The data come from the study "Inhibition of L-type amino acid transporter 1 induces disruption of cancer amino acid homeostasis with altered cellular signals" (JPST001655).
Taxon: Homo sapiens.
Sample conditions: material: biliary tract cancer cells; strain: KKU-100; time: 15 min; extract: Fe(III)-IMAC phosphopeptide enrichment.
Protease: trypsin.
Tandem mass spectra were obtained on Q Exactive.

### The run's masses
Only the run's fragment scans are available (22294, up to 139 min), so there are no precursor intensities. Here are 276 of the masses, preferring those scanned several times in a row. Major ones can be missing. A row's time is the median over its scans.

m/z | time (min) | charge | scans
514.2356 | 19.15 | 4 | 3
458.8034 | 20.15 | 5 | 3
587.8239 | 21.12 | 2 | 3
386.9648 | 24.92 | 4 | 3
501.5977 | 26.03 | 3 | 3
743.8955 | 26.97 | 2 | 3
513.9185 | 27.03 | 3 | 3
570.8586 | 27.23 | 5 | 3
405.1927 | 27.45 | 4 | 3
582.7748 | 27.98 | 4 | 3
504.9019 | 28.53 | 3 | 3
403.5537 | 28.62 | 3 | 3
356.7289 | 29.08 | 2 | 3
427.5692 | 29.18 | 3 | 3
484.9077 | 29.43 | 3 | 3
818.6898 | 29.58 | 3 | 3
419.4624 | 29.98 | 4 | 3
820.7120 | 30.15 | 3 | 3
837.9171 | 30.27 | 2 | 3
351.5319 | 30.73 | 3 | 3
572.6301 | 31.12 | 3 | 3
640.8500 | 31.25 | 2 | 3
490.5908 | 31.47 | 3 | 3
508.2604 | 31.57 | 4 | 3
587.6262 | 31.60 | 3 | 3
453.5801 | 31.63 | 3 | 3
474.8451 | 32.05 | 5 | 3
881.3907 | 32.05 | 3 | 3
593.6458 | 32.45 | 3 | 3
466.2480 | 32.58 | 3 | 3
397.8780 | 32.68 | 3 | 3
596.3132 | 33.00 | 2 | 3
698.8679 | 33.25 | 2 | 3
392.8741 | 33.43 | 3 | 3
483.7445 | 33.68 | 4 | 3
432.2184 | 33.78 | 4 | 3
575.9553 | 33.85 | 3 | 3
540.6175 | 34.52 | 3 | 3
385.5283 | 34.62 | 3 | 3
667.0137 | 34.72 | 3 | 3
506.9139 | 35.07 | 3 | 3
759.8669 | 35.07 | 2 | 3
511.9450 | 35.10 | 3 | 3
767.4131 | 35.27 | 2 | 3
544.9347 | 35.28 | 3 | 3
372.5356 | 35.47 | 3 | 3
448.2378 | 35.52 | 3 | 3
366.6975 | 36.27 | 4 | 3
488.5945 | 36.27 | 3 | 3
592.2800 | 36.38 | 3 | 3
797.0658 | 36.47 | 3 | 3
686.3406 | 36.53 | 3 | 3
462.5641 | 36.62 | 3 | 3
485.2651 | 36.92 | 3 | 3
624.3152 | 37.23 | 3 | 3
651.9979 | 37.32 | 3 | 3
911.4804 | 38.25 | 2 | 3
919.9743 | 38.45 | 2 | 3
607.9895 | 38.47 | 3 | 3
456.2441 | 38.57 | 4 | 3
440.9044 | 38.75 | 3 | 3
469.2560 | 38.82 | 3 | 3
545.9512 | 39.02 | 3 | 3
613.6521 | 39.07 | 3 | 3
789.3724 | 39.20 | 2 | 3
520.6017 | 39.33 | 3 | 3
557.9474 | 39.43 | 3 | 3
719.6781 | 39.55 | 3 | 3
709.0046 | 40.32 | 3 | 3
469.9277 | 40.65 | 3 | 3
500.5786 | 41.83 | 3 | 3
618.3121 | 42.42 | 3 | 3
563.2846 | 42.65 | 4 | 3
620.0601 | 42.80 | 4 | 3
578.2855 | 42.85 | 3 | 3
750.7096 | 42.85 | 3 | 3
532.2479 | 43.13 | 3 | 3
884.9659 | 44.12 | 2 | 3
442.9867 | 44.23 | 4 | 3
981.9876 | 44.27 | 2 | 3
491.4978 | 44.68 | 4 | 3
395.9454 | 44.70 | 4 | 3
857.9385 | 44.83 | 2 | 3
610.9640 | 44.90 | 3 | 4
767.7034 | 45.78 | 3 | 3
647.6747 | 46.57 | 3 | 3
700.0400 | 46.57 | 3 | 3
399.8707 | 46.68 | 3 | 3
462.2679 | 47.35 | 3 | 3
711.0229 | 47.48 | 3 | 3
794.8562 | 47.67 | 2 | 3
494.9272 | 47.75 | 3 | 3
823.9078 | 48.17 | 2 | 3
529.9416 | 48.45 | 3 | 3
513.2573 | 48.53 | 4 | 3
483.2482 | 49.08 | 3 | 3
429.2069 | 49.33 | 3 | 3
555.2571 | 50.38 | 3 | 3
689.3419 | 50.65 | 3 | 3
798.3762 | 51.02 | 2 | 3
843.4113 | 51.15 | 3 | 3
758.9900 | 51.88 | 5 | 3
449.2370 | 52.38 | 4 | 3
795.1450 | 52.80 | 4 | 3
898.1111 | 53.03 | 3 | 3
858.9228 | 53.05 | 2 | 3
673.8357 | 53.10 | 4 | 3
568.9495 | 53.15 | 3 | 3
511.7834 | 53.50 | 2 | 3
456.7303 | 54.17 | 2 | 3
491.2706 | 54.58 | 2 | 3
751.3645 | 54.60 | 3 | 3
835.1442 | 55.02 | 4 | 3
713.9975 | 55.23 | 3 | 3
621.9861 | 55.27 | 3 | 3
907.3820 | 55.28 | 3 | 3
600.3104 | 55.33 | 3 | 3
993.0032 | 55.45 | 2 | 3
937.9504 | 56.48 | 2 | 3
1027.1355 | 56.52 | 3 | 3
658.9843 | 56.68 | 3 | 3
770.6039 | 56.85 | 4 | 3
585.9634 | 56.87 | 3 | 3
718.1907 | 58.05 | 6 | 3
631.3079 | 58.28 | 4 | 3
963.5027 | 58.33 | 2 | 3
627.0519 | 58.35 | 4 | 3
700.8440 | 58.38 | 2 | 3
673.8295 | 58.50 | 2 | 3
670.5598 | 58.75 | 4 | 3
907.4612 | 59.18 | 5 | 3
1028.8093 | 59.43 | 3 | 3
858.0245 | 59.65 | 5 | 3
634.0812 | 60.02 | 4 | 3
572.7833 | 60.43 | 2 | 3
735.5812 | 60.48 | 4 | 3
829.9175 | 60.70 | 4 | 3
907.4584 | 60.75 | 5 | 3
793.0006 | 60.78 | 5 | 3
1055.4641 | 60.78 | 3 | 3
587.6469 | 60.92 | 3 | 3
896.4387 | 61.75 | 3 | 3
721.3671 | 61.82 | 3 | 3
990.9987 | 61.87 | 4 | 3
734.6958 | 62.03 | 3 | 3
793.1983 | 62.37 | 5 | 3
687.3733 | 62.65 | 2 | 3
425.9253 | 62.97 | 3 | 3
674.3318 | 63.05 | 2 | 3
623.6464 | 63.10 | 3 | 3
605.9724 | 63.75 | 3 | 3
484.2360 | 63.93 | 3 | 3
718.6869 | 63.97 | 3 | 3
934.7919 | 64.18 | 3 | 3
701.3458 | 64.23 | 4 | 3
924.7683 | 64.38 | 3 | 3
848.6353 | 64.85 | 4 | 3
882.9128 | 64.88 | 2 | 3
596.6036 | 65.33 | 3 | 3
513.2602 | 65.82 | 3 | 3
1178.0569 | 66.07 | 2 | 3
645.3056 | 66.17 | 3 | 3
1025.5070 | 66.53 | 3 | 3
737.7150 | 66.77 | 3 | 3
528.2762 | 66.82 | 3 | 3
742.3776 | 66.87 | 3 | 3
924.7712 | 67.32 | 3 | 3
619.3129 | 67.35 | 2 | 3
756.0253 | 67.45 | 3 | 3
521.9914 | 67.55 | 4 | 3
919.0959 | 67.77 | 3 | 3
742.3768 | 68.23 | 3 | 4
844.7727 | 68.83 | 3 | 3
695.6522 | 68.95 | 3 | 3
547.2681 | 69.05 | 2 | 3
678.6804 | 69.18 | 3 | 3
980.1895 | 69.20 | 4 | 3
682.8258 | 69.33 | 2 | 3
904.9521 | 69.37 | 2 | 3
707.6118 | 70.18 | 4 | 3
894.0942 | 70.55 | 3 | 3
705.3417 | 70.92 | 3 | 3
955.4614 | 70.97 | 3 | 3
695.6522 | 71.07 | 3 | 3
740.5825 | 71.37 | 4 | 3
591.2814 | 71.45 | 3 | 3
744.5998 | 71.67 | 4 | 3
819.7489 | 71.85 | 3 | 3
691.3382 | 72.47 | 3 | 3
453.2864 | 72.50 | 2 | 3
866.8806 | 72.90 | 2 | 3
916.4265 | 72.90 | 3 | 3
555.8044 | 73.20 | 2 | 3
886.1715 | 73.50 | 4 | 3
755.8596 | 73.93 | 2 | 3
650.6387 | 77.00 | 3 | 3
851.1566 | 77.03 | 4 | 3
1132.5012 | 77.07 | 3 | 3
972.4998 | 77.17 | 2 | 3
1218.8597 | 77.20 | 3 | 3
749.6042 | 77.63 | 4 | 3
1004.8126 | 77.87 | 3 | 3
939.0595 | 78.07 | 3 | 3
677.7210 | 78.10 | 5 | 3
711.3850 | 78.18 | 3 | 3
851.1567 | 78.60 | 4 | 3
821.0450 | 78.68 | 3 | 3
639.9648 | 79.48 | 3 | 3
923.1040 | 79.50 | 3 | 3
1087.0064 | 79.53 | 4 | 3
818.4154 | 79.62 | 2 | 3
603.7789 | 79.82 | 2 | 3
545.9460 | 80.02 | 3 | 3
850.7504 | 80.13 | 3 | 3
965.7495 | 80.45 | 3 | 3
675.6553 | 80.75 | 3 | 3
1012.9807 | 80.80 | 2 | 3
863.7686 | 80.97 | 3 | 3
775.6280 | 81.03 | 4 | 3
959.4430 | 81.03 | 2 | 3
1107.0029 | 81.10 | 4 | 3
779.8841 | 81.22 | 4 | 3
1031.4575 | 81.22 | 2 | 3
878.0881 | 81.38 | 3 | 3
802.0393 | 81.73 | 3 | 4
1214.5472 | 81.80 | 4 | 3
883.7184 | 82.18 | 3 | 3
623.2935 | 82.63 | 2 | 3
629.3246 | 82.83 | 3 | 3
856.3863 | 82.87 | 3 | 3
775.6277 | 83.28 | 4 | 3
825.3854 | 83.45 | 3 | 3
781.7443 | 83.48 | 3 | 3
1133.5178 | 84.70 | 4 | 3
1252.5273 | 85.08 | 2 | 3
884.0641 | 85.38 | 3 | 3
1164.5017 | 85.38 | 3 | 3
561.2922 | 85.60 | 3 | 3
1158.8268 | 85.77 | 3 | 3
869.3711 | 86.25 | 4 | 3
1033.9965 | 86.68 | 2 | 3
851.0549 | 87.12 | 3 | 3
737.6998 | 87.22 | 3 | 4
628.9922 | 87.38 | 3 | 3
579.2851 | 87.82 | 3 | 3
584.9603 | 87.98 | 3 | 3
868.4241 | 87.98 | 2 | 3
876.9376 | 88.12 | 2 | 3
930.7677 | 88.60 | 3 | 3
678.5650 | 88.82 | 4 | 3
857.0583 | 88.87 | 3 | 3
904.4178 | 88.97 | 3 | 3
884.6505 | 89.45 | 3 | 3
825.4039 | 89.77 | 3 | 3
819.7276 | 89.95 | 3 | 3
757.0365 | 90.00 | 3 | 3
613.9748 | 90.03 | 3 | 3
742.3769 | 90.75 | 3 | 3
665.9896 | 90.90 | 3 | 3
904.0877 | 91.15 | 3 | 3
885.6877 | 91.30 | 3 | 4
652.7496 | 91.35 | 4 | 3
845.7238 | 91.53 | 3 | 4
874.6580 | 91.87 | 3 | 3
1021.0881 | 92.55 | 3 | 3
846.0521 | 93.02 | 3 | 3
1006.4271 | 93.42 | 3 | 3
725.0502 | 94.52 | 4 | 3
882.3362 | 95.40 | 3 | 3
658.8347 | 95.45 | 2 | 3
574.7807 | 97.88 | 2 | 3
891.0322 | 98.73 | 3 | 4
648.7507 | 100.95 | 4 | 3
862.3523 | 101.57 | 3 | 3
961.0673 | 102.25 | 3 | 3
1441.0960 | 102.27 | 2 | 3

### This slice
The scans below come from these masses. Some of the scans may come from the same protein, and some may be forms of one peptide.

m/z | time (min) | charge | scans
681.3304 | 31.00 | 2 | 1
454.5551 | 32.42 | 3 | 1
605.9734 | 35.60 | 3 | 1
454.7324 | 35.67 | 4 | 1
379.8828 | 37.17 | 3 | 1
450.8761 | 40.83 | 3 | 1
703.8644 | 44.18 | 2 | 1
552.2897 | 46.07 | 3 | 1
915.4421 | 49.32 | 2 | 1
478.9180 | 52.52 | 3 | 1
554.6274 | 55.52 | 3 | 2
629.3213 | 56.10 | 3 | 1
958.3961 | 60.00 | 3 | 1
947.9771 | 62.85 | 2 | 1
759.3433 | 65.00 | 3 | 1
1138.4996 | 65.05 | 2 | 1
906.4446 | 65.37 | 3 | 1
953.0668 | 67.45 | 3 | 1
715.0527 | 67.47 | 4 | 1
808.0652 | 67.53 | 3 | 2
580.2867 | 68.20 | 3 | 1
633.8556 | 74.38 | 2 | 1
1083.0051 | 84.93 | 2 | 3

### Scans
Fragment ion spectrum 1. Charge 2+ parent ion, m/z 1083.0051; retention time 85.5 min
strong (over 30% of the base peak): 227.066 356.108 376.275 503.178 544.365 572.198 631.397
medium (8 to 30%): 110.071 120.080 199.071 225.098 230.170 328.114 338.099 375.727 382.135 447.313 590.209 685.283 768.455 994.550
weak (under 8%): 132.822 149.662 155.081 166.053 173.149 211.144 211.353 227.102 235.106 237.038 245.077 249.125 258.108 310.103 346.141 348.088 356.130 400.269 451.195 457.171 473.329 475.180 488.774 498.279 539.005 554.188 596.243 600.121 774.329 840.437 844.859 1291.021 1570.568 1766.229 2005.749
Fragment ions: 110.071 -> H immonium; 120.080 -> F immonium; 211.144 -> LP internal; 225.098 -> HS internal; 227.066 -> b2-H3PO4; 227.102 -> PE internal; 230.170 -> cleaved tag; 235.106 -> FS internal; 245.077 -> DE internal; 258.108 -> ADA internal; 356.108 -> b3-H3PO4; 376.275 -> y1; 447.313 -> y2; 451.195 -> PEHS internal; 503.178 -> b4-H3PO4; 544.365 -> y3; 590.209 -> b5-H3PO4; 631.397 -> y4; 768.455 -> y5; 774.329 -> b7-H3PO4; 994.550 -> y7
Candidate peptides: {"(+42.01)-S(+79.97)DEFSLADALPEHSPAK(+229.16)": "98%"}
From: MAPK-interacting and spindle-stabilizing protein-like (MAPK1IP1L, Q8NDC0)

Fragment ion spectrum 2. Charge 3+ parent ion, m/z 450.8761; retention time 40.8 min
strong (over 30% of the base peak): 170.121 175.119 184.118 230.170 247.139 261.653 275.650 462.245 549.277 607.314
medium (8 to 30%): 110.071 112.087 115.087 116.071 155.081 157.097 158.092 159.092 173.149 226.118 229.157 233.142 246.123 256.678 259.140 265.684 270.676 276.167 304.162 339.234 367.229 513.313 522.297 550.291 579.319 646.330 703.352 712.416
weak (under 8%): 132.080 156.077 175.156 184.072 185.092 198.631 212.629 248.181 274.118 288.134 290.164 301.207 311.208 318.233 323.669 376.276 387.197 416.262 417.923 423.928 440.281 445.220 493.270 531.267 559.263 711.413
Fragment ions: 110.071 -> H immonium; 112.087 -> R-NH3 immonium; 155.081 -> GP internal; 157.097 -> PS-CO internal; 158.092 -> y1-NH3; 159.092 -> W immonium; 175.119 -> y1; 184.118 -> b1 2+; 185.092 -> PS internal; 212.629 -> b2 2+; 230.170 -> cleaved tag; 246.123 -> SW-CO internal; 247.139 -> b3-H3PO4 2+; 259.140 -> y2-NH3; 274.118 -> SW internal; 275.650 -> b4-H3PO4 2+; 276.167 -> y2; 288.134 -> WT internal; 304.162 -> b5-H3PO4 2+; 323.669 -> y5 2+; 339.234 -> a1; 367.229 -> b1; 445.220 -> y3-NH3; 462.245 -> y3; 493.270 -> b3-H3PO4; 531.267 -> y4-H2O; 549.277 -> y4; 550.291 -> b4-H3PO4; 607.314 -> b5-H3PO4; 646.330 -> y5; 703.352 -> y6
Candidate peptides: {"(+229.16)-HGS(+79.97)GGPSWTR": "99%"}
From: Nucleoside diphosphate kinase, mitochondrial (NME4, O00746)

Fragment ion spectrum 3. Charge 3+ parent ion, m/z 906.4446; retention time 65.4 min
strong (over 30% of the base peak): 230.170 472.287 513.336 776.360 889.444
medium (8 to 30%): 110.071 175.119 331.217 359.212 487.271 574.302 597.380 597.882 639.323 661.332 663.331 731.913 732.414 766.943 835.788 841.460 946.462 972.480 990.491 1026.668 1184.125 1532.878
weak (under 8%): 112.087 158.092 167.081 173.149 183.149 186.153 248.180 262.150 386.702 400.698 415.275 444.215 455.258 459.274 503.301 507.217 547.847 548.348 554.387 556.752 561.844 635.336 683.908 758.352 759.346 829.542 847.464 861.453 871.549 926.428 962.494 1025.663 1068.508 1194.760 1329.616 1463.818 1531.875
Fragment ions: 112.087 -> R-NH3 immonium; 158.092 -> y1-NH3; 175.119 -> y1; 230.170 -> cleaved tag; 262.150 -> y2; 331.217 -> a1; 359.212 -> b1; 415.275 -> y5 2+; 455.258 -> y4-NH3; 459.274 -> a2; 472.287 -> y4; 487.271 -> b2; 513.336 -> y7 2+; 547.847 -> y8-H3PO4 2+; 548.348 -> y8-H3PO4 2+ 13C; 554.387 -> PVK(+229.16) internal; 574.302 -> b3; 597.380 -> y9-H3PO4 2+; 597.882 -> y9-H3PO4 2+ 13C; 661.332 -> b4; 758.352 -> b5-H2O; 776.360 -> b5; 829.542 -> y5; 861.453 -> a6; 889.444 -> b6; 962.494 -> a7; 972.480 -> b7-H2O; 990.491 -> b7; 1025.663 -> y7; 1026.668 -> y7 13C
Candidate peptides: {"(+229.16)-EQSSDLTPS(+79.97)GDVS(+79.97)PVK(+229.16)PLSR": "90%", "(+229.16)-EQSSDLT(+79.97)PSGDVS(+79.97)PVK(+229.16)PLSR": "10%"}
From: Microprocessor complex subunit DGCR8 (DGCR8, Q8WYQ5)

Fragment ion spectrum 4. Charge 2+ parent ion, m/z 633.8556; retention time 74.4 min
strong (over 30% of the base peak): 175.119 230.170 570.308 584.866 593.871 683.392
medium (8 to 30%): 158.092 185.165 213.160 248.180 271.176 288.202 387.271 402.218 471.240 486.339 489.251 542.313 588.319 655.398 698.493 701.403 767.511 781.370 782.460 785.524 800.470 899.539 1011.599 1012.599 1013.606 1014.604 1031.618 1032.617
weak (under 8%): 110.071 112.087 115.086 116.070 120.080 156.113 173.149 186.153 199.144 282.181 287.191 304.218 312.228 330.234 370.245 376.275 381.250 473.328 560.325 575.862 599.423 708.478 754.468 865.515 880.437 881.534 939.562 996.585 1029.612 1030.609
Fragment ions: 112.087 -> R-NH3 immonium; 158.092 -> y1-NH3; 175.119 -> y1; 185.165 -> VI-CO internal; 199.144 -> VV internal; 213.160 -> VI internal; 230.170 -> cleaved tag; 271.176 -> y2-NH3; 287.191 -> b1; 288.202 -> y2; 312.228 -> VIV internal; 370.245 -> y3-NH3; 387.271 -> y3; 402.218 -> b2; 471.240 -> b3-H3PO4; 486.339 -> y4; 570.308 -> b4-H3PO4; 584.866 -> parent-H3PO4 2+; 599.423 -> y5; 683.392 -> b5-H3PO4; 698.493 -> y6; 767.511 -> y7-H3PO4; 781.370 -> b5; 782.460 -> b6-H3PO4; 880.437 -> b6; 881.534 -> b7-H3PO4
Candidate peptides: {"(+229.16)-GDS(+79.97)VIVVLR": "99%"}
From: Small nuclear ribonucleoprotein Sm D2 (SNRPD2, P62316)

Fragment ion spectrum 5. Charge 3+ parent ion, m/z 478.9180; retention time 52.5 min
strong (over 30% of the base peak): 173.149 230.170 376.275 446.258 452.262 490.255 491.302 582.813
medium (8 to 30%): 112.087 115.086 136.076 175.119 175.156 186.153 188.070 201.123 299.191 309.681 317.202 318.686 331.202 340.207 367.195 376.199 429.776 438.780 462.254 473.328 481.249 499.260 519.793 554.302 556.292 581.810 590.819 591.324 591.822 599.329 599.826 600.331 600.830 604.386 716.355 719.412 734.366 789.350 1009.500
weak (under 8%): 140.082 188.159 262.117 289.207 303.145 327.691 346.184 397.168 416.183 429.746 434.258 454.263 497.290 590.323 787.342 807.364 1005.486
Fragment ions: 112.087 -> R-NH3 immonium; 136.076 -> Y immonium; 230.170 -> cleaved tag; 309.681 -> b3-H3PO4 2+; 367.195 -> b4-H3PO4 2+; 376.275 -> y1; 397.168 -> b1; 416.183 -> b4 2+; 429.746 -> y5-NH3 2+; 446.258 -> parent-H3PO4 3+; 462.254 -> b2-H3PO4; 481.249 -> b6-H3PO4 2+; 491.302 -> y2; 519.793 -> y6 2+; 604.386 -> y3; 719.412 -> y4
Candidate peptides: {"(+229.16)-S(+79.97)YRDLDK(+229.16)": "99%"}
From: Pre-mRNA-splicing factor 38A (PRPF38A, Q8NAV1)

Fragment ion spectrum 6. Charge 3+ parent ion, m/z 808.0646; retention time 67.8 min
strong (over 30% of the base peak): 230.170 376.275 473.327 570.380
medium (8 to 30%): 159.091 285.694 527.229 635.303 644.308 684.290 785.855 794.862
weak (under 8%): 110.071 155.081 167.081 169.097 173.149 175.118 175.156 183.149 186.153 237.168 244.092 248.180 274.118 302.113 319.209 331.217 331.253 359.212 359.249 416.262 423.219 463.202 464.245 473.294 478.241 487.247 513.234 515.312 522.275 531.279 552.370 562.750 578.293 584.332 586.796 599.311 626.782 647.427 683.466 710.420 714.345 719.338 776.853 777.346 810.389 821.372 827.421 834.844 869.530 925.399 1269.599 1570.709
Fragment ions: 159.091 -> W immonium; 230.170 -> cleaved tag; 237.168 -> y2 2+; 244.092 -> QD internal; 274.118 -> DW-CO internal; 285.694 -> y3 2+; 302.113 -> DW internal; 331.217 -> a1; 359.212 -> b1; 359.249 -> y1-NH3; 376.275 -> y1; 463.202 -> b6 2+; 473.327 -> y2; 478.241 -> b7-H3PO4 2+; 515.312 -> b2; 527.229 -> b7 2+; 552.370 -> y3-H2O; 562.750 -> b8 2+; 570.380 -> y3; 584.332 -> b3-H3PO4; 626.782 -> b9 2+; 635.303 -> b10-H3PO4 2+; 683.466 -> y4; 684.290 -> b10 2+; 785.855 -> b12-H3PO4 2+; 821.372 -> b13-H3PO4 2+; 827.421 -> b6-H3PO4; 834.844 -> b12 2+; 869.530 -> y6; 925.399 -> b6; 1269.599 -> b10-H3PO4; 1570.709 -> b12-H3PO4
Candidate peptides: {"(+229.16)-ERS(+79.97)GGEQAQDWDALPPK(+229.16)": "99%"}
From: Ribosomal RNA small subunit methyltransferase NEP1 (EMG1, Q92979)

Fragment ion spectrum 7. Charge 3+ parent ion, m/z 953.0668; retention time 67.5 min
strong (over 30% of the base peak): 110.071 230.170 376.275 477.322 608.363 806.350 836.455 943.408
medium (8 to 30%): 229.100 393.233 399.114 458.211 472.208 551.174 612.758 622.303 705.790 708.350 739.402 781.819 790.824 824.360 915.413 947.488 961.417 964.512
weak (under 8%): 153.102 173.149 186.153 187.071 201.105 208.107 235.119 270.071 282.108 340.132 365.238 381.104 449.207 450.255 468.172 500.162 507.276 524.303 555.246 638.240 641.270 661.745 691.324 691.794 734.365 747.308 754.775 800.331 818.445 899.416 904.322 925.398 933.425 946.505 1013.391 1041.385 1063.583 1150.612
Fragment ions: 110.071 -> H immonium; 187.071 -> GE internal; 201.105 -> PM-CO internal; 229.100 -> PM internal; 230.170 -> cleaved tag; 235.119 -> HP internal; 365.238 -> a1; 376.275 -> y1; 393.233 -> b1; 450.255 -> b2; 472.208 -> b7-H3PO4 2+; 477.322 -> y2; 507.276 -> b3; 608.363 -> y3; 622.303 -> b4; 661.745 -> b10-H3PO4 2+; 691.324 -> b5-H3PO4; 739.402 -> y4; 754.775 -> b12-H3PO4 2+; 806.350 -> b6-H3PO4; 818.445 -> y5-H2O; 836.455 -> y5; 904.322 -> b6; 943.408 -> b7-H3PO4; 946.505 -> y6-H2O; 947.488 -> y6-NH3; 964.512 -> y6; 1013.391 -> a7; 1041.385 -> b7; 1063.583 -> y7; 1150.612 -> y8
Candidate peptides: {"(+229.16)-YGGDS(+79.97)DHPS(+79.97)DGETSVQPMMTK(+229.16)": "98%"}
From: Microprocessor complex subunit DGCR8 (DGCR8, Q8WYQ5)

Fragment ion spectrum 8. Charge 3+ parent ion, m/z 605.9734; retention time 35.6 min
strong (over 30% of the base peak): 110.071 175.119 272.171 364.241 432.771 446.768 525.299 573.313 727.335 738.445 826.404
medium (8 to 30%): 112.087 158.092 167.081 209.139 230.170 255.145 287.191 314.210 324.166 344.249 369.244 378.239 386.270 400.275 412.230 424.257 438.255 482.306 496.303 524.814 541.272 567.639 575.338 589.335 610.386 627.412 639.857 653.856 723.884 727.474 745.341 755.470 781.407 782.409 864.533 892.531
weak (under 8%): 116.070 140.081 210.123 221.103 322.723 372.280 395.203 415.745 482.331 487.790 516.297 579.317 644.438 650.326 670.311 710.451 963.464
Fragment ions: 110.071 -> H immonium; 112.087 -> R-NH3 immonium; 158.092 -> y1-NH3; 175.119 -> y1; 230.170 -> cleaved tag; 255.145 -> y2-NH3; 272.171 -> y2; 314.210 -> b3 2+; 378.239 -> b4 2+; 386.270 -> b1; 412.230 -> y4-H3PO4; 438.255 -> b5-NH3 2+; 446.768 -> b5 2+; 482.331 -> b2-NH3; 487.790 -> b6-NH3 2+; 496.303 -> b6 2+; 516.297 -> b7-NH3 2+; 524.814 -> b7 2+; 541.272 -> y5-H3PO4; 573.313 -> parent-H3PO4 3+; 589.335 -> b8 2+; 610.386 -> b3-NH3; 627.412 -> b3; 653.856 -> b9 2+; 670.311 -> y6-H3PO4; 723.884 -> b11-H3PO4 2+; 727.335 -> y7-H3PO4; 727.474 -> a4; 738.445 -> b4-NH3; 755.470 -> b4; 826.404 -> y8-H3PO4; 864.533 -> a5; 892.531 -> b5; 963.464 -> y9-H3PO4
Candidate peptides: {"(+229.16)-RIQQHVGEEAS(+79.97)PR": "99%"}
From: Rho guanine nucleotide exchange factor 40 (ARHGEF40, Q8TER5)

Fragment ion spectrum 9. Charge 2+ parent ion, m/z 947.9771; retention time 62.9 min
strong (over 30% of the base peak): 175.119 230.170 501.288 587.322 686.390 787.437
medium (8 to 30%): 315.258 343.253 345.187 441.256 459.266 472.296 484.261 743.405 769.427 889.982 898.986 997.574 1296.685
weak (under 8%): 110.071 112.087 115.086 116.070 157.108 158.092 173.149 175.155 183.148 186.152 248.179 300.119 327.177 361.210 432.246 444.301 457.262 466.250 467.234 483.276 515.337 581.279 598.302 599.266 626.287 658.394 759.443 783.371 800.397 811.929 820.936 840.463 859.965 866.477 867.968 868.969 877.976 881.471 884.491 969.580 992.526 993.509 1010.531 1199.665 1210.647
Fragment ions: 112.087 -> R-NH3 immonium; 157.108 -> y1-H2O; 158.092 -> y1-NH3; 175.119 -> y1; 230.170 -> cleaved tag; 300.119 -> PSD internal; 315.258 -> a1; 343.253 -> b1; 444.301 -> a2; 472.296 -> b2; 501.288 -> y4-H3PO4; 587.322 -> b3; 599.266 -> y4; 658.394 -> a4; 686.390 -> b4; 759.443 -> a5; 769.427 -> b5-H2O; 787.437 -> b5; 800.397 -> y7-H3PO4; 811.929 -> b13-H3PO4 2+; 866.477 -> b6-H2O; 884.491 -> b6; 898.986 -> parent-H3PO4 2+; 969.580 -> a7; 997.574 -> b7; 1010.531 -> y9-H3PO4; 1210.647 -> y11-H3PO4; 1296.685 -> b10
Candidate peptides: {"(+229.16)-IEDVTPIPSDS(+79.97)TRR": "60%", "(+229.16)-IEDVTPIPSDST(+79.97)RR": "35%"}
From: Small ribosomal subunit protein uS11 (RPS14, P62263)

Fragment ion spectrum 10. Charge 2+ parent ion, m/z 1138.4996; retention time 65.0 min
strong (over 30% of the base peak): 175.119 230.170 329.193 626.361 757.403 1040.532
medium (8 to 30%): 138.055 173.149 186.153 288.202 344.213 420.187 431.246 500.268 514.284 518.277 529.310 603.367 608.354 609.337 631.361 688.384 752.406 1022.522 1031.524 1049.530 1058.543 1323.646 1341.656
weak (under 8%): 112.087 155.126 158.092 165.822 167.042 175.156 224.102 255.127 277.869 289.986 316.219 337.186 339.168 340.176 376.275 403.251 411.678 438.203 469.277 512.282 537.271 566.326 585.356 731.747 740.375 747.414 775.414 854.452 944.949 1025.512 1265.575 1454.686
Fragment ions: 112.087 -> R-NH3 immonium; 158.092 -> y1-NH3; 175.119 -> y1; 230.170 -> cleaved tag; 288.202 -> y2; 316.219 -> a1; 339.168 -> PPGS internal; 344.213 -> b1; 403.251 -> a2; 431.246 -> b2; 500.268 -> b3-H2O; 512.282 -> y5-NH3; 518.277 -> b3; 529.310 -> y5; 603.367 -> a4; 608.354 -> y6-H2O; 609.337 -> y6-NH3; 626.361 -> y6; 631.361 -> b4; 688.384 -> b5; 752.406 -> y8-H3PO4; 757.403 -> b6-H3PO4; 854.452 -> b7-H3PO4; 1025.512 -> y10-H3PO4; 1323.646 -> y13-H3PO4
Candidate peptides: {"(+229.16)-NSSLGS(+79.97)PSNLC(+57.02)GS(+79.97)PPGSIR": "90%", "(+229.16)-NSSLGSPS(+79.97)NLC(+57.02)GS(+79.97)PPGSIR": "10%"}
From: RING finger protein unkempt homolog (UNK, Q9C0B0)

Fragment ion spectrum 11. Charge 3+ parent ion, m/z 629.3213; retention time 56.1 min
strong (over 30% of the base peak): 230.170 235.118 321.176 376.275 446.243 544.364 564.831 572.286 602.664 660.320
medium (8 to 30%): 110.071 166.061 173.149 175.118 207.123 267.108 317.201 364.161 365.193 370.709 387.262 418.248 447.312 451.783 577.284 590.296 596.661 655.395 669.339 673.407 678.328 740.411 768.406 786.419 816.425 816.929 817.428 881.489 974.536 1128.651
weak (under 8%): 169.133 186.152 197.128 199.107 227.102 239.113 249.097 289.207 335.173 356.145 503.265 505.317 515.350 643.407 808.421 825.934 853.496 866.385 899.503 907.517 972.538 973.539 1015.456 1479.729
Fragment ions: 175.118 -> y1; 230.170 -> cleaved tag; 289.207 -> a1; 317.201 -> b1; 356.145 -> PEE internal; 387.262 -> y4 2+; 418.248 -> a2; 446.243 -> b2; 451.783 -> y5 2+; 515.350 -> y2-NH3; 564.831 -> y7 2+; 577.284 -> b3; 596.661 -> parent-H3PO4 3+; 643.407 -> y3-NH3; 660.320 -> b4-H3PO4; 1015.456 -> b7-H3PO4; 1128.651 -> y7
Candidate peptides: {"(+229.16)-SEMT(+79.97)PEELQK(+229.16)R": "99%"}
From: Small nuclear ribonucleoprotein Sm D2 (SNRPD2, P62316)

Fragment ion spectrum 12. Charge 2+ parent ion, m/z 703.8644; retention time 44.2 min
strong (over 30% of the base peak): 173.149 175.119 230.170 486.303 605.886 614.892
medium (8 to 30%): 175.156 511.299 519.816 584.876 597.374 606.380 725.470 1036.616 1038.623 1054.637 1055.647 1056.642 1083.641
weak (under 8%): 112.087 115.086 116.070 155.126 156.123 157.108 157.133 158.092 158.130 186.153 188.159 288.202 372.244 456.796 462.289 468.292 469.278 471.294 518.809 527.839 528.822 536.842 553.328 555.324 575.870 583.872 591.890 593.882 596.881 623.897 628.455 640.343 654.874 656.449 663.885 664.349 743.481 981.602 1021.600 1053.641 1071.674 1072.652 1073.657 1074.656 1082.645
Fragment ions: no assignments
Candidate peptides: no peptide assigned

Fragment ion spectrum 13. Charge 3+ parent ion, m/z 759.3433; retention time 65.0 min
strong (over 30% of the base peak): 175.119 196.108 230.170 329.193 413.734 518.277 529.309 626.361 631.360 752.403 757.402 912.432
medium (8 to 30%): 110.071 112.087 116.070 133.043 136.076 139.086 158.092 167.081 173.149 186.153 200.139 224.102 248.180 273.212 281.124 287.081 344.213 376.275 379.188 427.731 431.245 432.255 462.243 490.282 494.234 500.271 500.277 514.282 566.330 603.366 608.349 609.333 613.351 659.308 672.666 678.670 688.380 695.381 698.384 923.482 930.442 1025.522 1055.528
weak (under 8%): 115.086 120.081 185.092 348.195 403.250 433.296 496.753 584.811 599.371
Same neutral mass as scan 10, in a different charge state and at about the same time. Recurring here: scan 10's b1, b2, b3, b4, b5, y1, y5 and y6.
Fragment ions: 112.087 -> R-NH3 immonium; 133.043 -> C(cam) immonium; 158.092 -> y1-NH3; 167.081 -> PS-H2O internal; 175.119 -> y1; 185.092 -> PS internal; 230.170 -> cleaved tag; 344.213 -> b1; 348.195 -> y7-H3PO4 2+; 403.250 -> a2; 431.245 -> b2; 432.255 -> y4; 490.282 -> a3; 500.271 -> b3-H2O; 518.277 -> b3; 529.309 -> y5; 603.366 -> a4; 608.349 -> y6-H2O; 609.333 -> y6-NH3; 613.351 -> b4-H2O; 626.361 -> y6; 631.360 -> b4; 688.380 -> b5; 695.381 -> y7-H3PO4; 752.403 -> y8-H3PO4; 757.402 -> b6-H3PO4; 912.432 -> y9-H3PO4; 1025.522 -> y10-H3PO4; 1055.528 -> b9-H3PO4
Candidate peptides: {"(+229.16)-NSSLGS(+79.97)PSNLC(+57.02)GS(+79.97)PPGSIR": "90%"}
From: RING finger protein unkempt homolog (UNK, Q9C0B0)

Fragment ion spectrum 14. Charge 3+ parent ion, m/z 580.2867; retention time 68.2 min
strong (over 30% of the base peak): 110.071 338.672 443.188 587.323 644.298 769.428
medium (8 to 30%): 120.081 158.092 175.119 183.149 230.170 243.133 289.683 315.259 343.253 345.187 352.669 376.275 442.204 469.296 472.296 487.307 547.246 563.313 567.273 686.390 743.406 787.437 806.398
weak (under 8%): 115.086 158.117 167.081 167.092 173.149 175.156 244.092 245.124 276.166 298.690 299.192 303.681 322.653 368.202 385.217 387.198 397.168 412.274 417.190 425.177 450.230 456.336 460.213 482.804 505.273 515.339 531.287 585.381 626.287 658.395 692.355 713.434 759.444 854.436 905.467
Fragment ions: 158.092 -> y1-NH3; 175.119 -> y1; 230.170 -> cleaved tag; 276.166 -> y2; 315.259 -> a1; 322.653 -> y6-H3PO4 2+; 343.253 -> b1; 345.187 -> y3-H3PO4; 460.213 -> y4-H3PO4; 472.296 -> b2; 547.246 -> y5-H3PO4; 587.323 -> b3; 644.298 -> y6-H3PO4; 658.395 -> a4; 686.390 -> b4; 759.444 -> a5; 769.428 -> b5-H2O; 787.437 -> b5; 854.436 -> y8-H3PO4
Candidate peptides: {"(+229.16)-IEDVTPIPSDS(+79.97)TR": "85%", "(+229.16)-IEDVTPIPSDST(+79.97)R": "10%", "(+229.16)-IEDVTPIPS(+79.97)DSTR": "5%"}
From: Small ribosomal subunit protein uS11 (RPS14, P62263)

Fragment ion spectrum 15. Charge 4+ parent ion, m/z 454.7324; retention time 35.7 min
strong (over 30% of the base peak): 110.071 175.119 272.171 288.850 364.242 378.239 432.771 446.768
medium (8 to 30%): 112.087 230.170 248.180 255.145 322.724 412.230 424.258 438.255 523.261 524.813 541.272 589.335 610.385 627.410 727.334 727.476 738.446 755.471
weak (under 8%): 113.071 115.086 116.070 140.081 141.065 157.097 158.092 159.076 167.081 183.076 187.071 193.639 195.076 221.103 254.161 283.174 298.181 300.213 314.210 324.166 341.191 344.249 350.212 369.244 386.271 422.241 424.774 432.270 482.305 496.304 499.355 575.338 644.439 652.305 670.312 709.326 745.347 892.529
The same neutral mass as scan 8, at another charge and at about the same time. The peaks in common include that scan's b4 2+, b5, b5 2+, b6 2+, b7 2+, b8 2+, y1 and y2.
Fragment ions: 110.071 -> H immonium; 112.087 -> R-NH3 immonium; 157.097 -> VG internal; 158.092 -> y1-NH3; 159.076 -> GE-CO internal; 175.119 -> y1; 187.071 -> GE internal; 193.639 -> b1 2+; 230.170 -> cleaved tag; 254.161 -> y2-H2O; 255.145 -> y2-NH3; 272.171 -> y2; 298.181 -> b5 3+; 314.210 -> b3 2+; 341.191 -> y3-H3PO4; 350.212 -> b7 3+; 378.239 -> b4 2+; 386.271 -> b1; 412.230 -> y4-H3PO4; 438.255 -> b5-NH3 2+; 446.768 -> b5 2+; 496.304 -> b6 2+; 499.355 -> b2; 524.813 -> b7 2+; 541.272 -> y5-H3PO4; 589.335 -> b8 2+; 610.385 -> b3-NH3; 627.410 -> b3; 670.312 -> y6-H3PO4; 727.334 -> y7-H3PO4; 727.476 -> a4; 738.446 -> b4-NH3; 755.471 -> b4; 892.529 -> b5
Candidate peptides: {"(+229.16)-RIQQHVGEEAS(+79.97)PR": "99%"}
From: Rho guanine nucleotide exchange factor 40 (ARHGEF40, Q8TER5)

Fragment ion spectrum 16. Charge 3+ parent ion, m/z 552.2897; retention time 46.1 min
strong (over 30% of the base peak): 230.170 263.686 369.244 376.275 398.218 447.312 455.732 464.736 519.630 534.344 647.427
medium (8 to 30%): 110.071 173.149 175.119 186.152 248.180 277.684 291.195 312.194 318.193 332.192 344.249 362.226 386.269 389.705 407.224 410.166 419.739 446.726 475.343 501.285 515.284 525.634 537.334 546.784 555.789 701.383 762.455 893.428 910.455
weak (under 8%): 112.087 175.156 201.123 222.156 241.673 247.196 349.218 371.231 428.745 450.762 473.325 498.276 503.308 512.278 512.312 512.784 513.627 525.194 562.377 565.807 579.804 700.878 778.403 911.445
Fragment ions: 112.087 -> R-NH3 immonium; 201.123 -> LS internal; 230.170 -> cleaved tag; 277.684 -> b3 2+; 312.194 -> b4-H3PO4 2+; 376.275 -> y1; 386.269 -> b1; 398.218 -> b6-H3PO4 2+; 447.312 -> y2; 455.732 -> b7-H3PO4 2+; 512.278 -> b8-H3PO4 2+; 512.784 -> b8-H3PO4 2+ 13C; 519.630 -> parent-H3PO4 3+; 534.344 -> y3; 537.334 -> b3-NH3; 555.789 -> b9-H3PO4 2+; 647.427 -> y4; 762.455 -> y5; 910.455 -> b7-H3PO4
Candidate peptides: {"(+229.16)-RPAS(+79.97)GDDLSAK(+229.16)": "99%"}
From: DCN1-like protein 4 (DCUN1D4, Q92564)

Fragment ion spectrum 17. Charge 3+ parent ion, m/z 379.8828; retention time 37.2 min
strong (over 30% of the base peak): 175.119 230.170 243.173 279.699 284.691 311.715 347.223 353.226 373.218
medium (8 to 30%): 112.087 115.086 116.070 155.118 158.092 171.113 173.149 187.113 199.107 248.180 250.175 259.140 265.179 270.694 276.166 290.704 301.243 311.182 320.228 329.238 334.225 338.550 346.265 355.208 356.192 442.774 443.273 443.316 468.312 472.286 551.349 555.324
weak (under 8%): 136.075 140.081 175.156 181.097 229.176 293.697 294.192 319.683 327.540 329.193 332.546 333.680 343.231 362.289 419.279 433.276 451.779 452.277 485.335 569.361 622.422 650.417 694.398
Fragment ions: 112.087 -> R-NH3 immonium; 158.092 -> y1-NH3; 171.113 -> PT-CO internal; 175.119 -> y1; 181.097 -> PT-H2O internal; 187.113 -> y3 2+; 199.107 -> PT internal; 230.170 -> cleaved tag; 243.173 -> b2 2+; 259.140 -> y2-NH3; 276.166 -> y2; 284.691 -> b3-H3PO4 2+; 301.243 -> a1; 329.238 -> b1; 333.680 -> b3 2+; 334.225 -> b4-H3PO4 2+; 347.223 -> parent-H3PO4 3+; 355.208 -> y3-H2O; 356.192 -> y3-NH3; 373.218 -> y3; 433.276 -> b6-H3PO4 2+; 468.312 -> b2-NH3; 472.286 -> y4; 485.335 -> b2; 555.324 -> y5-H3PO4
Candidate peptides: {"(+229.16)-VRT(+79.97)VPTR": "99%"}
From: Rho guanine nucleotide exchange factor 40 (ARHGEF40, Q8TER5)

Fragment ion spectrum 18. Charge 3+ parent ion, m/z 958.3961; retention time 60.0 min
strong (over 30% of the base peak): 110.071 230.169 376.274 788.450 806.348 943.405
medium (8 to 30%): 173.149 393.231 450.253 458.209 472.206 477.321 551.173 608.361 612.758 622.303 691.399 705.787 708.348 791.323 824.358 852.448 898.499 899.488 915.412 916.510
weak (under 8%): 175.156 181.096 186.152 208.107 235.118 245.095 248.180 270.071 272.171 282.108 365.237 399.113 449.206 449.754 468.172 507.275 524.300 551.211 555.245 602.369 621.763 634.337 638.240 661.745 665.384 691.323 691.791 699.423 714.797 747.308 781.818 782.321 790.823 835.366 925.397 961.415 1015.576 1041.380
Fragment ions: 110.071 -> H immonium; 230.169 -> cleaved tag; 235.118 -> HP internal; 245.095 -> PM(+15.99) internal; 365.237 -> a1; 376.274 -> y1; 393.231 -> b1; 450.253 -> b2; 472.206 -> b7-H3PO4 2+; 477.321 -> y2; 507.275 -> b3; 608.361 -> y3; 621.763 -> b10-H3PO4 2+; 622.303 -> b4; 661.745 -> b10-H2O 2+; 691.323 -> b5-H3PO4; 691.399 -> y4-CH4SO; 714.797 -> b12-H3PO4 2+; 788.450 -> y5-CH4SO; 806.348 -> b6-H3PO4; 852.448 -> y5; 916.510 -> y6-CH4SO; 943.405 -> b7-H3PO4; 1015.576 -> y7-CH4SO; 1041.380 -> b7
Candidate peptides: {"(+229.16)-YGGDS(+79.97)DHPSDGETS(+79.97)VQPM(+15.99)MTK(+229.16)": "40%", "(+229.16)-YGGDS(+79.97)DHPSDGET(+79.97)SVQPM(+15.99)MTK(+229.16)": "25%", "(+229.16)-YGGDS(+79.97)DHPS(+79.97)DGETSVQPM(+15.99)MTK(+229.16)": "15%", "(+229.16)-YGGDSDHPS(+79.97)DGETS(+79.97)VQPM(+15.99)MTK(+229.16)": "15%"}
From: Microprocessor complex subunit DGCR8 (DGCR8, Q8WYQ5)

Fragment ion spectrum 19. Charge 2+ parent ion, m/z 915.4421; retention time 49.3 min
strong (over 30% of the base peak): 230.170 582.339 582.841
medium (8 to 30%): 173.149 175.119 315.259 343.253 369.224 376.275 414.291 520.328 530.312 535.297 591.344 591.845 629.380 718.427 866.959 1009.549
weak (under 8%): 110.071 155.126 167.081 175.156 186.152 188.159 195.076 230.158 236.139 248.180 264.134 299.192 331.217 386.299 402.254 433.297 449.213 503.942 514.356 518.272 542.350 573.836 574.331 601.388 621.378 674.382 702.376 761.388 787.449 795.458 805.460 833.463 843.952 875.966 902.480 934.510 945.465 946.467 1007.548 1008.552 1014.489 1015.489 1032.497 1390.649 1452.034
Fragment ions: 230.170 -> cleaved tag; 315.259 -> a1; 343.253 -> b1; 376.275 -> y1; 386.299 -> a2; 414.291 -> b2; 433.297 -> y2; 514.356 -> a3; 520.328 -> y3; 542.350 -> b3; 621.378 -> y4; 674.382 -> a4; 702.376 -> b4; 718.427 -> y5; 787.449 -> y6-H3PO4; 902.480 -> y7-H3PO4; 945.465 -> b6; 946.467 -> b6 13C; 1014.489 -> b7-H3PO4
Candidate peptides: {"(+229.16)-IAQC(+57.02)QDS(+79.97)PTSGK(+229.16)": "99%"}
From: Mucolipin-1 (MCOLN1, Q9GZU1)

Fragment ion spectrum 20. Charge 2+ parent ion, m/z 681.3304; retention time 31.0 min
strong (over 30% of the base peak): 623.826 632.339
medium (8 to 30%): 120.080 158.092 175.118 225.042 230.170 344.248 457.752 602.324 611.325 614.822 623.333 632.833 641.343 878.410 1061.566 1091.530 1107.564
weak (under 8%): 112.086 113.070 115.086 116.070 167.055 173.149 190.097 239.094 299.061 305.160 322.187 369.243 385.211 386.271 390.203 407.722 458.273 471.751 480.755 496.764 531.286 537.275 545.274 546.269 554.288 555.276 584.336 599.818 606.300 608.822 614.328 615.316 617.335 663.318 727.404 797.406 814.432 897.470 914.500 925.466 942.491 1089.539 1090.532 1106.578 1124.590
Fragment ions: 112.086 -> R-NH3 immonium; 120.080 -> F immonium; 158.092 -> y1-NH3; 175.118 -> y1; 230.170 -> cleaved tag; 305.160 -> y2-NH3; 322.187 -> y2; 386.271 -> b1; 407.722 -> b6-H3PO4 2+; 471.751 -> b7-H3PO4 2+; 537.275 -> y4; 584.336 -> b3-NH3; 606.300 -> y5-H3PO4; 632.339 -> parent-H3PO4 2+; 663.318 -> y6-H3PO4; 727.404 -> b5-H3PO4; 814.432 -> b6-H3PO4; 878.410 -> y8-H3PO4; 942.491 -> b7-H3PO4
Candidate peptides: {"(+229.16)-RSQGS(+79.97)SQFR": "95%"}
From: Serine/threonine-protein phosphatase 2A 56 kDa regulatory subunit alpha isoform (PPP2R5A, Q15172)

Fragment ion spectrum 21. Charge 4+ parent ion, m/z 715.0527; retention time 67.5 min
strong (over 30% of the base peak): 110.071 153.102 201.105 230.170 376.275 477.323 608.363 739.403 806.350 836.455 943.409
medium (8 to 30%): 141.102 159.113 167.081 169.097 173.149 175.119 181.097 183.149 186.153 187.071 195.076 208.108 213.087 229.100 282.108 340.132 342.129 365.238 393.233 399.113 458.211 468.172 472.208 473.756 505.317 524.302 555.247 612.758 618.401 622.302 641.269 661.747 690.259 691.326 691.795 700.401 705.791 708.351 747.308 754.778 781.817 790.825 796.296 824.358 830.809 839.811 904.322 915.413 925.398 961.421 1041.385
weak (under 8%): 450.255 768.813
The same neutral mass as scan 7, in a different charge state and at about the same time. Recurring here: that scan's b4, b6, b7, y1, y2, y3, y4 and y5.
Fragment ions: 110.071 -> H immonium; 187.071 -> GE internal; 201.105 -> PM-CO internal; 229.100 -> PM internal; 230.170 -> cleaved tag; 365.238 -> a1; 376.275 -> y1; 393.233 -> b1; 450.255 -> b2; 472.208 -> b7-H3PO4 2+; 473.756 -> y6-H2O 2+; 477.323 -> y2; 608.363 -> y3; 622.302 -> b4; 661.747 -> b10-H3PO4 2+; 690.259 -> b11-H3PO4 2+; 691.326 -> b5-H3PO4; 739.403 -> y4; 754.778 -> b12-H3PO4 2+; 806.350 -> b6-H3PO4; 836.455 -> y5; 904.322 -> b6; 943.409 -> b7-H3PO4; 1041.385 -> b7
Candidate peptides: {"(+229.16)-YGGDS(+79.97)DHPS(+79.97)DGETSVQPMMTK(+229.16)": "99%"}
From: Microprocessor complex subunit DGCR8 (DGCR8, Q8WYQ5)

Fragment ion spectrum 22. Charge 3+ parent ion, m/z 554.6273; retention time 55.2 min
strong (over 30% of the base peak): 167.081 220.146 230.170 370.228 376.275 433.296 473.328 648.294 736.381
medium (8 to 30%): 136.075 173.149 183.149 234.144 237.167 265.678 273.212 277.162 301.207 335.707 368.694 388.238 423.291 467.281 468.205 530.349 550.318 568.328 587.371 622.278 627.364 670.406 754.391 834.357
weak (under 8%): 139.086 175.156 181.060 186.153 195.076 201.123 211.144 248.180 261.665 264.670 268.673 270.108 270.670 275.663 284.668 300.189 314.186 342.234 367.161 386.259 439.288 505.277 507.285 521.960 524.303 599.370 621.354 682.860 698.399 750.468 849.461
Fragment ions: 230.170 -> cleaved tag; 237.167 -> y2 2+; 270.108 -> PGD internal; 273.212 -> a1; 301.207 -> b1; 367.161 -> PPGD internal; 370.228 -> b2-H3PO4; 376.275 -> y1; 467.281 -> b3-H3PO4; 468.205 -> b2; 473.328 -> y2; 587.371 -> y3; 621.354 -> b5-H3PO4; 698.399 -> y4-NH3; 736.381 -> b6-H3PO4; 834.357 -> b6; 849.461 -> b7-H3PO4
Candidate peptides: {"(+229.16)-AS(+79.97)PPGDLQNPK(+229.16)": "99%"}
From: DNA fragmentation factor subunit alpha (DFFA, O00273)

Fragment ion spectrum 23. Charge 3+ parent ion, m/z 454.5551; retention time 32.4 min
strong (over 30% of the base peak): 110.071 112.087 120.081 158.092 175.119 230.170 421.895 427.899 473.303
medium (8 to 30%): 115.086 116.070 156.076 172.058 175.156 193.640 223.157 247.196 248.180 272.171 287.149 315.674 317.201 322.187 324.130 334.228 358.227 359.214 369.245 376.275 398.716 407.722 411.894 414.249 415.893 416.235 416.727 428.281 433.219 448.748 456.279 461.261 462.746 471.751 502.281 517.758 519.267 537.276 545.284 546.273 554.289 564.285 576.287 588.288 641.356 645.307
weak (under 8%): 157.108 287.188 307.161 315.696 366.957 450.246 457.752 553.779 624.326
Same neutral mass as scan 20, at another charge. Recurring here: scan 20's y1, y2 and y4.
Fragment ions: 112.087 -> R-NH3 immonium; 120.081 -> F immonium; 157.108 -> y1-H2O; 158.092 -> y1-NH3; 175.119 -> y1; 193.640 -> b1 2+; 230.170 -> cleaved tag; 322.187 -> y2; 407.722 -> b6-H3PO4 2+; 421.895 -> parent-H3PO4 3+; 433.219 -> y3-NH3; 450.246 -> y3; 456.279 -> b2-NH3; 471.751 -> b7-H3PO4 2+; 473.303 -> b2; 519.267 -> y4-H2O; 537.276 -> y4; 545.284 -> b8-H3PO4 2+; 641.356 -> b4-NH3
Candidate peptides: {"(+229.16)-RSQGS(+79.97)SQFR": "75%", "(+229.16)-RSQGSS(+79.97)QFR": "20%"}
From: Serine/threonine-protein phosphatase 2A 56 kDa regulatory subunit alpha isoform (PPP2R5A, Q15172)

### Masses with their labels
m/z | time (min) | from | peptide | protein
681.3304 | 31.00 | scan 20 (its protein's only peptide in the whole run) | (+229.16)-RSQGS(+79.97)SQFR | PPP2R5A (rests on one peptide)
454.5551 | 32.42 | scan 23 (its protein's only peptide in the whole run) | (+229.16)-RSQGS(+79.97)SQFR (site uncertain) | PPP2R5A (rests on one peptide)
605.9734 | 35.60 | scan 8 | (+229.16)-RIQQHVGEEAS(+79.97)PR | ARHGEF40
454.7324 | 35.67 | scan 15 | (+229.16)-RIQQHVGEEAS(+79.97)PR | ARHGEF40
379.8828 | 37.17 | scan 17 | (+229.16)-VRT(+79.97)VPTR | ARHGEF40
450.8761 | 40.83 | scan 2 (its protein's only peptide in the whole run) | (+229.16)-HGS(+79.97)GGPSWTR | NME4 (rests on one peptide)
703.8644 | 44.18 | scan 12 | unknown | -
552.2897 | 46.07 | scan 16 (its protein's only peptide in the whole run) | (+229.16)-RPAS(+79.97)GDDLSAK(+229.16) | DCUN1D4 (rests on one peptide)
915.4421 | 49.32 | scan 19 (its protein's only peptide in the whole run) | (+229.16)-IAQC(+57.02)QDS(+79.97)PTSGK(+229.16) | MCOLN1 (rests on one peptide)
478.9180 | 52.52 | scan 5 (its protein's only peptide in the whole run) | (+229.16)-S(+79.97)YRDLDK(+229.16) | PRPF38A (rests on one peptide)
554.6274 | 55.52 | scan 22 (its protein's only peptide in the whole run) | (+229.16)-AS(+79.97)PPGDLQNPK(+229.16) | DFFA (rests on one peptide)
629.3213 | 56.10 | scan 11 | (+229.16)-SEMT(+79.97)PEELQK(+229.16)R | SNRPD2
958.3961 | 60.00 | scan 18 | (+229.16)-YGGDS(+79.97)DHPSDGETS(+79.97)VQPM(+15.99)MTK(+229.16) (site uncertain) | DGCR8
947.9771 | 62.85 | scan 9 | (+229.16)-IEDVTPIPSDS(+79.97)TRR (site uncertain) | RPS14
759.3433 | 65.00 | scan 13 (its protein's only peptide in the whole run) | (+229.16)-NSSLGS(+79.97)PSNLC(+57.02)GS(+79.97)PPGSIR | UNK (rests on one peptide)
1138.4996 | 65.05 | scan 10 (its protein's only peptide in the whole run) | (+229.16)-NSSLGS(+79.97)PSNLC(+57.02)GS(+79.97)PPGSIR (site uncertain) | UNK (rests on one peptide)
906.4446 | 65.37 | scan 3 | (+229.16)-EQSSDLTPS(+79.97)GDVS(+79.97)PVK(+229.16)PLSR (site uncertain) | DGCR8
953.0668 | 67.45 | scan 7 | (+229.16)-YGGDS(+79.97)DHPS(+79.97)DGETSVQPMMTK(+229.16) | DGCR8
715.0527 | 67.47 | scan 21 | (+229.16)-YGGDS(+79.97)DHPS(+79.97)DGETSVQPMMTK(+229.16) | DGCR8
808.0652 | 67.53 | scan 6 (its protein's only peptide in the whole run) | (+229.16)-ERS(+79.97)GGEQAQDWDALPPK(+229.16) | EMG1 (rests on one peptide)
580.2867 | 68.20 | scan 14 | (+229.16)-IEDVTPIPSDS(+79.97)TR (site uncertain) | RPS14
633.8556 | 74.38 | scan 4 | (+229.16)-GDS(+79.97)VIVVLR | SNRPD2
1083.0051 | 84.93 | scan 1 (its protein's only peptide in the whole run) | (+42.01)-S(+79.97)DEFSLADALPEHSPAK(+229.16) | MAPK1IP1L (rests on one peptide)

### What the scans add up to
- Scans 3, 7, 18 and 21: 2 peptides of Microprocessor complex subunit DGCR8 (DGCR8, Q8WYQ5). These scans cover residues 267-287 and 365-384 of its 773 residues.
- Scans 4 and 11: 2 peptides of Small nuclear ribonucleoprotein Sm D2 (SNRPD2, P62316). These scans cover residues 9-19 and 103-111 of its 118 residues.
- Scans 8, 15 and 17: 2 peptides of Rho guanine nucleotide exchange factor 40 (ARHGEF40, Q8TER5). These scans cover residues 268-274 and 951-963 of its 1519 residues.
- Scans 9 and 14: 2 peptides of Small ribosomal subunit protein uS11 (RPS14, P62263). These scans cover residues 129-142 of its 151 residues.